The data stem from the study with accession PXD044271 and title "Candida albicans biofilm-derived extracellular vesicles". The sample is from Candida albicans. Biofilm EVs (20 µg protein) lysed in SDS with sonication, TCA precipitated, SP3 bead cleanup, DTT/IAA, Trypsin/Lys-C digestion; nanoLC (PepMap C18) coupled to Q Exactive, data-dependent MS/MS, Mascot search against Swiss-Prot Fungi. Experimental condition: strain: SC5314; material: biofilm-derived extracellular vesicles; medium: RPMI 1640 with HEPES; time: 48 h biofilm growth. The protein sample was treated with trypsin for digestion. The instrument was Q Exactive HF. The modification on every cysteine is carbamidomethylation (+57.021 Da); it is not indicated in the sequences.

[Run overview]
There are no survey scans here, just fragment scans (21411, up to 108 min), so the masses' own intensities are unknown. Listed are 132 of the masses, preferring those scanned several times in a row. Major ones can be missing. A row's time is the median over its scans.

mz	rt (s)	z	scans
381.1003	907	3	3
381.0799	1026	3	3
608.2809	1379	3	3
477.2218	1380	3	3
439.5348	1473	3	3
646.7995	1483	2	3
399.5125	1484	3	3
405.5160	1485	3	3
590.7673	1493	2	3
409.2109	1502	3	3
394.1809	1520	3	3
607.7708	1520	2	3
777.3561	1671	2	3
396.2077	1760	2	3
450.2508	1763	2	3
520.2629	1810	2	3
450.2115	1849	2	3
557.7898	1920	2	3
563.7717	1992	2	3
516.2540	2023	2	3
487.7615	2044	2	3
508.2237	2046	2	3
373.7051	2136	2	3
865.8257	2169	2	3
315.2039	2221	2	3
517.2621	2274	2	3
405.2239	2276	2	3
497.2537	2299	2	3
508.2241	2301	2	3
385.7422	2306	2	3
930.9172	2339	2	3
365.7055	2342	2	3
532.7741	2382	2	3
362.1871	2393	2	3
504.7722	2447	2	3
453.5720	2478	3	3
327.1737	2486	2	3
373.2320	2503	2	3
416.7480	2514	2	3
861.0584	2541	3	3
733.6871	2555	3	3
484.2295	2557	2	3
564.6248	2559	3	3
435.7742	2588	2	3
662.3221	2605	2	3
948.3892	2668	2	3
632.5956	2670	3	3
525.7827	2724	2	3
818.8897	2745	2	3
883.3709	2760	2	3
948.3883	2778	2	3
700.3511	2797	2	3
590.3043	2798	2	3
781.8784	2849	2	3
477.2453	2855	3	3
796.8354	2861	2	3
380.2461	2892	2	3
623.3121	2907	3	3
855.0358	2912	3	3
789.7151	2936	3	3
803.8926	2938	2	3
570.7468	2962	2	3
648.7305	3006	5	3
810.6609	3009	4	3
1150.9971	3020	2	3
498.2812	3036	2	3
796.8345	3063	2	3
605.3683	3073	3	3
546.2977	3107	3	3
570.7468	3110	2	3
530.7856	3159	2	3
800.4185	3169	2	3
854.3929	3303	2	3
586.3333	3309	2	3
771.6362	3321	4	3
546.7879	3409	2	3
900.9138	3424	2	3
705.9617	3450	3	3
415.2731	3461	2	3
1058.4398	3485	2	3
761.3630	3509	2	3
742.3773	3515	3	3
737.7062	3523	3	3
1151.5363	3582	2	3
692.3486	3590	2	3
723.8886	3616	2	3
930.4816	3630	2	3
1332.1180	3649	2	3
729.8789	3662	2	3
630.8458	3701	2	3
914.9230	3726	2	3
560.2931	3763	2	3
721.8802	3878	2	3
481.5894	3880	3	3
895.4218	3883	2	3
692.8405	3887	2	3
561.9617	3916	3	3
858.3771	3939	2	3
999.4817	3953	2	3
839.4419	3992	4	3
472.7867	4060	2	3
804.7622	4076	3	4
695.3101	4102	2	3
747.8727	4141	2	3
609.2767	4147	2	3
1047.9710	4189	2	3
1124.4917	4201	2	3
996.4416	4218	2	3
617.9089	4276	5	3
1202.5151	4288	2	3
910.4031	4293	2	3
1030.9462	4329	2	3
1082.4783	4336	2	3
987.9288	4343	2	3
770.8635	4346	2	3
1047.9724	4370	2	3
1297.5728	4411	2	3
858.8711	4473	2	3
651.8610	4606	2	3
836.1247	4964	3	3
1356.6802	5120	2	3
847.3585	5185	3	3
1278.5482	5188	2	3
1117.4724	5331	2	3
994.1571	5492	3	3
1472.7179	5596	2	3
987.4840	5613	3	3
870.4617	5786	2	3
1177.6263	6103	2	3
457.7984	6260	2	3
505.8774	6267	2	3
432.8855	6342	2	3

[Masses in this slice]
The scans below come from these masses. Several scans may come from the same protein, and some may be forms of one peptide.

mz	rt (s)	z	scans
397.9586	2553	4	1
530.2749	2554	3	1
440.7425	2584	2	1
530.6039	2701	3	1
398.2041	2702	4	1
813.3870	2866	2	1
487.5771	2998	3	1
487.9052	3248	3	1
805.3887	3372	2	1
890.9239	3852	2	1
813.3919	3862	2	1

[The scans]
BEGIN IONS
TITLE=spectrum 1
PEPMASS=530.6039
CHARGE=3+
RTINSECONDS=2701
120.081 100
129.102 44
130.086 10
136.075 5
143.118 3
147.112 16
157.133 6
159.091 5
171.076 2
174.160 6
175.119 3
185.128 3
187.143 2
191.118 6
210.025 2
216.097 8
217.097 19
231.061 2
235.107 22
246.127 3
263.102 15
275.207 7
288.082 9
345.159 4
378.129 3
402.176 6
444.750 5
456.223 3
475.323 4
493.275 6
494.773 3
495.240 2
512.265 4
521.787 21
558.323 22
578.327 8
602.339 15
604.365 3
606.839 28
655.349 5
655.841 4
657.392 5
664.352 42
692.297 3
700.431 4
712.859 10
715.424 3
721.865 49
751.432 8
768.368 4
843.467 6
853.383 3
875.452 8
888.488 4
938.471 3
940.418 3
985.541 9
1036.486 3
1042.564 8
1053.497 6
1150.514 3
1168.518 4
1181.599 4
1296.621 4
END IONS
Top candidate: FDN[Deamidated]GLGPHFESLKK (0.99)
Protein: Crh-like protein CRH11 (CRH11, Q5AFA2)
Ion assignments: 120.081 -> immonium F | 129.102 -> y1-H2O | 130.086 -> y1-NH3 | 147.112 -> y1 | 231.061 -> internal DN[Deamidated] | 235.107 -> a2 | 263.102 -> b2 | 275.207 -> y2 | 288.082 -> internal DN[Deamidated]G | 378.129 -> b3 | 444.750 -> y7++ | 475.323 -> y4 | 493.275 -> y8++ | 521.787 -> y9++ | 578.327 -> y10++ | 604.365 -> y5 | 606.839 -> y11++ | 655.349 -> y12-H2O++ | 655.841 -> y12-NH3++ | 664.352 -> y12++ | 712.859 -> y13-H2O++ | 721.865 -> y13++ | 751.432 -> y6 | 888.488 -> y7 | 985.541 -> y8 | 1042.564 -> y9

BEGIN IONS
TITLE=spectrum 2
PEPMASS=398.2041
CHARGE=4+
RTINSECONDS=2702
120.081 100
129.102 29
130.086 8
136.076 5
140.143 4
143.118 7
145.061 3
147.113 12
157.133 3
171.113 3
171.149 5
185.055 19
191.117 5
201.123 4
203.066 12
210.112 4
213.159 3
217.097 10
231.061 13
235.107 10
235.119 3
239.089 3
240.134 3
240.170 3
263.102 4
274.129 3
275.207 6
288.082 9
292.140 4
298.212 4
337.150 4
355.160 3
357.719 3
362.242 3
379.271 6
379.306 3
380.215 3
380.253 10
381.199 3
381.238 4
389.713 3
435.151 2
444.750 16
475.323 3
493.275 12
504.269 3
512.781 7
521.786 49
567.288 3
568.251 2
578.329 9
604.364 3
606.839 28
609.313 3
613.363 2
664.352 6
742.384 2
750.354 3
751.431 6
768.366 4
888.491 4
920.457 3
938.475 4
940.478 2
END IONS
The same neutral mass as scan 1, in a different charge state and at about the same time. Shared peaks include that scan's y6, y7, y7++, y8++, y9++, y10++, y11++ and y12++.
Top candidate: FDN[Deamidated]GLGPHFESLKK (0.99)
Protein: Crh-like protein CRH11 (CRH11, Q5AFA2)
Ion assignments: 120.081 -> immonium F | 129.102 -> y1-H2O | 130.086 -> y1-NH3 | 143.118 -> internal GL-CO | 147.113 -> y1 | 171.113 -> internal GL | 201.123 -> internal SL | 203.066 -> internal DN[Deamidated]-CO | 231.061 -> internal DN[Deamidated] | 235.107 -> a2 | 235.119 -> internal PH | 263.102 -> b2 | 275.207 -> y2 | 288.082 -> internal DN[Deamidated]G | 292.140 -> internal GPH | 435.151 -> b4 | 444.750 -> y7++ | 475.323 -> y4 | 493.275 -> y8++ | 512.781 -> y9-H2O++ | 521.786 -> y9++ | 578.329 -> y10++ | 604.364 -> y5 | 606.839 -> y11++ | 664.352 -> y12++ | 751.431 -> y6 | 888.491 -> y7

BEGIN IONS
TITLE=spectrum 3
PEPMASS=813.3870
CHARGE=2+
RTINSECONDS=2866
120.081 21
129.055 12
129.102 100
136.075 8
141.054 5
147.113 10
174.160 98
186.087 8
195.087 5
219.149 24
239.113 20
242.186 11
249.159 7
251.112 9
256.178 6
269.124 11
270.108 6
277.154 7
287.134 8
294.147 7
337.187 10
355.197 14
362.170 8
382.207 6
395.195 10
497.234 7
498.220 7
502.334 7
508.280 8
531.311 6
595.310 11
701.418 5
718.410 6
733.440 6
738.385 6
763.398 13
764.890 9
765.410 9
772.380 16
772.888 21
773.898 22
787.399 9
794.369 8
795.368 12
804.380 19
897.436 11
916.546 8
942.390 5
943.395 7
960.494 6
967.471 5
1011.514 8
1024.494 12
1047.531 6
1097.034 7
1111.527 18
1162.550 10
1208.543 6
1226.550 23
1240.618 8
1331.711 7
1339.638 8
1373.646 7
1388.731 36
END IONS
Top candidate: QGTIDSGSN[Deamidated]GLSLTM[Oxidation]K (0.95)
Protein: Crh-like protein CRH11 (CRH11, Q5AFA2)
Ion assignments: 129.102 -> y1-H2O | 147.113 -> y1 | 186.087 -> b2 | 269.124 -> b3-H2O | 270.108 -> b3-NH3 | 287.134 -> b3 | 294.147 -> y2 | 382.207 -> b4-H2O | 395.195 -> y3 | 497.234 -> b5-H2O | 498.220 -> b5-NH3 | 508.280 -> y4 | 531.311 -> y5-CH4SO | 595.310 -> y5 | 701.418 -> y7-CH4SO | 765.410 -> y7 | 804.380 -> p-H2O++ | 960.494 -> y10-CH4SO | 967.471 -> y9 | 1024.494 -> y10 | 1047.531 -> y11-CH4SO | 1111.527 -> y11 | 1162.550 -> y12-CH4SO | 1208.543 -> y12-H2O | 1226.550 -> y12 | 1339.638 -> y13

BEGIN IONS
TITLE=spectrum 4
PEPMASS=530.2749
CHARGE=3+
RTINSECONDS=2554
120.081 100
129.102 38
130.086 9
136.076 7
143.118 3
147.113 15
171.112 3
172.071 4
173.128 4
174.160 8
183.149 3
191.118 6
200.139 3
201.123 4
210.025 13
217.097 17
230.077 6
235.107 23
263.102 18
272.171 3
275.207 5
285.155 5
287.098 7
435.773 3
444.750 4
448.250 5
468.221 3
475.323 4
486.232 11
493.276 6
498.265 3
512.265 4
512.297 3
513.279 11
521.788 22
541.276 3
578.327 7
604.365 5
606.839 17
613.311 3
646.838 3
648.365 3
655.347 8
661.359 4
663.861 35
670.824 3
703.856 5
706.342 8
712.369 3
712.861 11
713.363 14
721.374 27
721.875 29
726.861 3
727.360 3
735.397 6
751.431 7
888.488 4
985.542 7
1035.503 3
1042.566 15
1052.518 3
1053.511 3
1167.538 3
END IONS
Compared with scan 2, the neutral mass is about 0.98 Da lighter. Shared peaks include that scan's y5, y6, y7, y7++, y8++, y9++, y10++ and y11++. Shifted by that mass, divided by the ion's charge: that scan's y12++ to 663.861.
Top candidate: FDNGLGPHFESLKK (0.99)
Protein: Crh-like protein CRH11 (CRH11, Q5AFA2)
Ion assignments: 120.081 -> immonium F | 129.102 -> y1-H2O | 130.086 -> y1-NH3 | 143.118 -> internal GL-CO | 147.113 -> y1 | 171.112 -> internal GL | 172.071 -> internal NG | 173.128 -> internal SL-CO | 201.123 -> internal SL | 230.077 -> internal DN | 235.107 -> a2 | 263.102 -> b2 | 275.207 -> y2 | 285.155 -> internal NGL | 287.098 -> internal DNG | 444.750 -> y7++ | 475.323 -> y4 | 493.276 -> y8++ | 513.279 -> y9-NH3++ | 521.788 -> y9++ | 578.327 -> y10++ | 604.365 -> y5 | 606.839 -> y11++ | 655.347 -> y12-NH3++ | 663.861 -> y12++ | 712.369 -> y13-H2O++ | 721.374 -> y13++ | 721.875 -> y13++ isotope | 751.431 -> y6 | 888.488 -> y7 | 985.542 -> y8 | 1042.566 -> y9

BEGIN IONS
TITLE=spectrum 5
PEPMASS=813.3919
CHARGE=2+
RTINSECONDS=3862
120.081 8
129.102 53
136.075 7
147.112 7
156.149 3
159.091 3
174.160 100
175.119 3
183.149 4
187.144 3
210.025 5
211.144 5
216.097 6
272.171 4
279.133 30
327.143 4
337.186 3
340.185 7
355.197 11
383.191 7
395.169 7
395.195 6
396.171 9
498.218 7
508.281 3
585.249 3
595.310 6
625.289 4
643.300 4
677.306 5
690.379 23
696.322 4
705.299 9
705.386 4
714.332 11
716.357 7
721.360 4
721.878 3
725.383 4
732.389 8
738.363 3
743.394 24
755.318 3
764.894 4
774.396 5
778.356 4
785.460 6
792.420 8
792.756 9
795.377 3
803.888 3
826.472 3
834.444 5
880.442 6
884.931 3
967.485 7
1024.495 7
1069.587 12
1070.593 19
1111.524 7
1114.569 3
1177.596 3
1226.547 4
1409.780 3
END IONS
The same precursor as scan 3, but 17 min later. Shared peaks include scan 3's y1, y3, y4, y5, y10, y11 and y12.
Top candidate: QGTIDSGSN[Deamidated]GLSLTM[Oxidation]K (0.95)
Protein: Crh-like protein CRH11 (CRH11, Q5AFA2)
Ion assignments: 129.102 -> y1-H2O | 147.112 -> y1 | 383.191 -> b4-NH3 | 395.195 -> y3 | 498.218 -> b5-NH3 | 508.281 -> y4 | 585.249 -> b6-NH3 | 595.310 -> y5 | 690.379 -> y6-H2O | 880.442 -> y8 | 1024.495 -> y10 | 1111.524 -> y11 | 1226.547 -> y12

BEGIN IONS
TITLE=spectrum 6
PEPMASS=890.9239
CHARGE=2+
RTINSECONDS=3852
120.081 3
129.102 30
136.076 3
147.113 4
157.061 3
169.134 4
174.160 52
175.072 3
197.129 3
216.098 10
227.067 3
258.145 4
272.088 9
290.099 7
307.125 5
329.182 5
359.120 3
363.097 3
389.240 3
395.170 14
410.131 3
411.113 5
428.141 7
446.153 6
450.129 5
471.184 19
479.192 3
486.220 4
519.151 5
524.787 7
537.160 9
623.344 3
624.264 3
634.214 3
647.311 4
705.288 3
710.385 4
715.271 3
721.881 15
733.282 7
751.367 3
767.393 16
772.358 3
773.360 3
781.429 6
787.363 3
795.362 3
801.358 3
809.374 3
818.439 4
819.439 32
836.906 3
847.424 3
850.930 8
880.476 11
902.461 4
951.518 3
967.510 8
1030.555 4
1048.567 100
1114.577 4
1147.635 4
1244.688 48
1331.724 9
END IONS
Top candidate: SSDCSPVPALGSSFLEK (0.99)
Protein: Crh-like protein CRH11 (CRH11, Q5AFA2)
Ion assignments: 120.081 -> immonium F | 129.102 -> y1-H2O | 147.113 -> y1 | 157.061 -> b2-H2O | 169.134 -> internal PV-CO | 175.072 -> b2 | 197.129 -> internal PV | 258.145 -> y2-H2O | 272.088 -> b3-H2O | 290.099 -> b3 | 329.182 -> internal ALGS | 363.097 -> internal SDC | 389.240 -> y3 | 450.129 -> b4 | 519.151 -> b5-H2O | 524.787 -> y10++ | 537.160 -> b5 | 623.344 -> y5 | 634.214 -> b6 | 705.288 -> a7 | 715.271 -> b7-H2O | 733.282 -> b7 | 767.393 -> y7 | 880.476 -> y8 | 951.518 -> y9 | 1030.555 -> y10-H2O | 1048.567 -> y10 | 1147.635 -> y11 | 1244.688 -> y12 | 1331.724 -> y13

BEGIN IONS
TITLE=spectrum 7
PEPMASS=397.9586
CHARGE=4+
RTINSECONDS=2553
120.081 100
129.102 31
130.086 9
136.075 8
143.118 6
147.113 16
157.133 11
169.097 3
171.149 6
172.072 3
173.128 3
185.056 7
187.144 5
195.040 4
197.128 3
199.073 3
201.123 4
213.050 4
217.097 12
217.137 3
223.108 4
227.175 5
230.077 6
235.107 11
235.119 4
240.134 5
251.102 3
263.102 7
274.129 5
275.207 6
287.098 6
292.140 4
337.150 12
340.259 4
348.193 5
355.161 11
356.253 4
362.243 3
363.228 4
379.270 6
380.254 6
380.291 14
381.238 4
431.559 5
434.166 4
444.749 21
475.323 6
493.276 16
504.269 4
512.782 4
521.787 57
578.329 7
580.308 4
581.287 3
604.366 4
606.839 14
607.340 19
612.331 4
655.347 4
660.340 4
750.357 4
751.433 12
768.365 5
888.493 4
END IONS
The same neutral mass as scan 4, at another charge and at about the same time. Recurring here: that scan's y5, y6, y7, y7++, y8++, y9++, y10++ and y11++.
Top candidate: FDNGLGPHFESLKK (0.99)
Protein: Crh-like protein CRH11 (CRH11, Q5AFA2)
Ion assignments: 120.081 -> immonium F | 129.102 -> y1-H2O | 130.086 -> y1-NH3 | 147.113 -> y1 | 172.072 -> internal NG | 173.128 -> internal SL-CO | 201.123 -> internal SL | 230.077 -> internal DN | 235.107 -> a2 | 235.119 -> internal PH | 263.102 -> b2 | 275.207 -> y2 | 287.098 -> internal DNG | 292.140 -> internal GPH | 348.193 -> y9+++ | 434.166 -> b4 | 444.749 -> y7++ | 475.323 -> y4 | 493.276 -> y8++ | 512.782 -> y9-H2O++ | 521.787 -> y9++ | 578.329 -> y10++ | 604.366 -> y5 | 606.839 -> y11++ | 607.340 -> y11++ isotope | 655.347 -> y12-NH3++ | 751.433 -> y6 | 888.493 -> y7

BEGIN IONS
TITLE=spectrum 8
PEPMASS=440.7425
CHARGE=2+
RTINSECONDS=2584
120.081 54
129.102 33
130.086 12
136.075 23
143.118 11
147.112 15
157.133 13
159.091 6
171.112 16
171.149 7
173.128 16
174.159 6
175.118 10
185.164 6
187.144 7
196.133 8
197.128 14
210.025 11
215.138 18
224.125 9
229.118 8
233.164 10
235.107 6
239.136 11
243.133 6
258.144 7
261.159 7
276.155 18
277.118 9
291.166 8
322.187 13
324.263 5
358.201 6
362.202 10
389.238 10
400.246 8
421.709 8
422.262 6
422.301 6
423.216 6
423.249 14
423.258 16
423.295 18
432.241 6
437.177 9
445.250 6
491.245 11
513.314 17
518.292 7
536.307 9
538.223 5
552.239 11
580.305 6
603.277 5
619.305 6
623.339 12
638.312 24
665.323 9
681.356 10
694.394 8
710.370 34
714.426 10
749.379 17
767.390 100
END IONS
Against scan 6, this peptide measures about 900.36 Da lighter. Shared peaks include scan 6's y1, y3, y5 and y7.
Top candidate: LGSSFLEK (0.99)
Protein: Crh-like protein CRH11 (CRH11, Q5AFA2)
Ion assignments: 120.081 -> immonium F | 129.102 -> y1-H2O | 130.086 -> y1-NH3 | 143.118 -> a2 | 147.112 -> y1 | 171.112 -> b2 | 258.144 -> b3 | 276.155 -> y2 | 389.238 -> y3 | 518.292 -> y4-H2O | 536.307 -> y4 | 623.339 -> y5 | 710.370 -> y6 | 749.379 -> y7-H2O | 767.390 -> y7

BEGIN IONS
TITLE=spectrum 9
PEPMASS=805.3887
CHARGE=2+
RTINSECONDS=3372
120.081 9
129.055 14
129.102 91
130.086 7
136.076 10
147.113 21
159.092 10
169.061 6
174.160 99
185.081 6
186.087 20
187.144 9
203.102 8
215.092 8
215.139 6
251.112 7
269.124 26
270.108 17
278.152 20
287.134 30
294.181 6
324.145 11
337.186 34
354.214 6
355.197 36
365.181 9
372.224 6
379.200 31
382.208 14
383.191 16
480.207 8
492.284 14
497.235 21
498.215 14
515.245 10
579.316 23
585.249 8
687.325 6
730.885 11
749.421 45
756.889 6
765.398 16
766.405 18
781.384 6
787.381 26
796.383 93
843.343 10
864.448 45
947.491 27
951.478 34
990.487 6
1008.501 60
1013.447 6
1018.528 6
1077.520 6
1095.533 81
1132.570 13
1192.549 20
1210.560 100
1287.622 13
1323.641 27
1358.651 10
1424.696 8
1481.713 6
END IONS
Relative to scan 3, the neutral mass is about 16.00 Da lighter. Recurring here: scan 3's b2, b3 and y1. Shifted by that mass: scan 3's y2 to 278.152, y3 to 379.200, y4 to 492.284, y5 to 579.316, y7 to 749.421.
Top candidate: QGTIDSGSN[Deamidated]GLSLTMK (0.99)
Protein: Crh-like protein CRH11 (CRH11, Q5AFA2)
Ion assignments: 129.102 -> y1-H2O | 130.086 -> y1-NH3 | 147.113 -> y1 | 169.061 -> b2-NH3 | 186.087 -> b2 | 187.144 -> internal TI-CO | 215.139 -> internal TI | 269.124 -> b3-H2O | 270.108 -> b3-NH3 | 278.152 -> y2 | 287.134 -> b3 | 379.200 -> y3 | 382.208 -> b4-H2O | 383.191 -> b4-NH3 | 492.284 -> y4 | 497.235 -> b5-H2O | 498.215 -> b5-NH3 | 515.245 -> b5 | 579.316 -> y5 | 585.249 -> b6-NH3 | 749.421 -> y7 | 796.383 -> p-H2O++ | 843.343 -> b9-H2O | 864.448 -> y8 | 951.478 -> y9 | 990.487 -> y10-H2O | 1008.501 -> y10 | 1013.447 -> b11-H2O | 1077.520 -> y11-H2O | 1095.533 -> y11 | 1192.549 -> y12-H2O | 1210.560 -> y12 | 1323.641 -> y13 | 1424.696 -> y14 | 1481.713 -> y15

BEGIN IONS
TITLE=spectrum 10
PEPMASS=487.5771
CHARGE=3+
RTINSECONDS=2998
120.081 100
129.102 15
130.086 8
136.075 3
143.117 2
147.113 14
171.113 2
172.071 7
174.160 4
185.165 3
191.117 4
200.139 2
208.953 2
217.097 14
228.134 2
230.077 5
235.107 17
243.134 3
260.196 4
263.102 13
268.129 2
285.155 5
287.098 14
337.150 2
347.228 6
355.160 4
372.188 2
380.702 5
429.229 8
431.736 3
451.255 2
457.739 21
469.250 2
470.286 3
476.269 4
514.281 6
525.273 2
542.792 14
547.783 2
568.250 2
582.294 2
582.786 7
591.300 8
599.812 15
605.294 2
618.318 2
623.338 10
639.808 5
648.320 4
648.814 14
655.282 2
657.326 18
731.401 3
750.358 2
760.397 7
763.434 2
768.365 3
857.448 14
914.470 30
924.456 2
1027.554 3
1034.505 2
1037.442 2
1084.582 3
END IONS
Against scan 4, the neutral mass is about 128.09 Da lighter. Recurring here: that scan's b2 and y1. Shifted by that mass, divided by the ion's charge: scan 4's y4 to 347.228 (y3 here), y5 to 476.269 (y4 here), y6 to 623.338 (y5 here), y7 to 760.397 (y6 here), y7++ to 380.702 (y6++ here).
Top candidate: FDNGLGPHFESLK (0.99)
Protein: Crh-like protein CRH11 (CRH11, Q5AFA2)
Ion assignments: 120.081 -> immonium F | 129.102 -> y1-H2O | 130.086 -> y1-NH3 | 143.117 -> internal GL-CO | 147.113 -> y1 | 171.113 -> internal GL | 172.071 -> internal NG | 228.134 -> internal GLG | 230.077 -> internal DN | 235.107 -> a2 | 260.196 -> y2 | 263.102 -> b2 | 285.155 -> internal NGL | 287.098 -> internal DNG | 347.228 -> y3 | 372.188 -> y6-NH3++ | 380.702 -> y6++ | 429.229 -> y7++ | 457.739 -> y8++ | 476.269 -> y4 | 514.281 -> y9++ | 542.792 -> y10++ | 591.300 -> y11-NH3++ | 599.812 -> y11++ | 623.338 -> y5 | 648.320 -> y12-H2O++ | 657.326 -> y12++ | 760.397 -> y6 | 857.448 -> y7 | 914.470 -> y8 | 1027.554 -> y9 | 1084.582 -> y10

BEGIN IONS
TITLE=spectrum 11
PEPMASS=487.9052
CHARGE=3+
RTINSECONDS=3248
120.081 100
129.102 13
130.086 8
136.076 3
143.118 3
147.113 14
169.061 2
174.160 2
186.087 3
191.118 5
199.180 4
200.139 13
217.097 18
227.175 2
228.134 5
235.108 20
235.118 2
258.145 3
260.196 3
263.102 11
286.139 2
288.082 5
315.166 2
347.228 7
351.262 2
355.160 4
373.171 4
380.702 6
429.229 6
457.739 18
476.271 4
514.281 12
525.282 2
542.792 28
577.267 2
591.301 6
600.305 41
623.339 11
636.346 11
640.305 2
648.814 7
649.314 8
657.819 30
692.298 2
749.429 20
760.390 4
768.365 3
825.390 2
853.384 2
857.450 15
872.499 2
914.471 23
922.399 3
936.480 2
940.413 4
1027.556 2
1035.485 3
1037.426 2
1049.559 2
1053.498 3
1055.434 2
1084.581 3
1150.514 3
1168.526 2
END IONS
Against scan 10, this peptide measures about 0.98 Da heavier. Shared peaks include scan 10's y7, y7++, y8, y8++, y9, y9++, y10 and y10++. Shifted by that mass, divided by the ion's charge: that scan's y11++ to 600.305, y12++ to 657.819.
Top candidate: FDN[Deamidated]GLGPHFESLK (0.99)
Protein: Crh-like protein CRH11 (CRH11, Q5AFA2)
Ion assignments: 120.081 -> immonium F | 129.102 -> y1-H2O | 130.086 -> y1-NH3 | 147.113 -> y1 | 228.134 -> internal GLG | 235.108 -> a2 | 235.118 -> internal PH | 260.196 -> y2 | 263.102 -> b2 | 286.139 -> internal N[Deamidated]GL | 288.082 -> internal DN[Deamidated]G | 347.228 -> y3 | 380.702 -> y6++ | 429.229 -> y7++ | 457.739 -> y8++ | 476.271 -> y4 | 514.281 -> y9++ | 542.792 -> y10++ | 591.301 -> y11-H2O++ | 600.305 -> y11++ | 623.339 -> y5 | 648.814 -> y12-H2O++ | 649.314 -> y12-H2O++ isotope | 657.819 -> y12++ | 857.450 -> y7 | 914.471 -> y8 | 1027.556 -> y9 | 1084.581 -> y10

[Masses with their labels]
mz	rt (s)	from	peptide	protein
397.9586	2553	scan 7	FDNGLGPHFESLKK	CRH11
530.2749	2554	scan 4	FDNGLGPHFESLKK	CRH11
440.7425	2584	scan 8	LGSSFLEK	CRH11
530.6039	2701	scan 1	FDN[Deamidated]GLGPHFESLKK	CRH11
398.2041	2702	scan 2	FDN[Deamidated]GLGPHFESLKK	CRH11
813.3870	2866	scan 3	QGTIDSGSN[Deamidated]GLSLTM[Oxidation]K	CRH11
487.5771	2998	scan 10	FDNGLGPHFESLK	CRH11
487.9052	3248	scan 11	FDN[Deamidated]GLGPHFESLK	CRH11
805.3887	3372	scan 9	QGTIDSGSN[Deamidated]GLSLTMK	CRH11
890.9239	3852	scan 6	SSDCSPVPALGSSFLEK	CRH11
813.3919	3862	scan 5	QGTIDSGSN[Deamidated]GLSLTM[Oxidation]K	CRH11

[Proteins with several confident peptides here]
- Scans 1, 2, 3, 4, 5, 6, 7, 8, 9, 10 and 11: 5 peptides of Crh-like protein CRH11 (CRH11, Q5AFA2). These scans cover residues 29-75 of its 453 residues.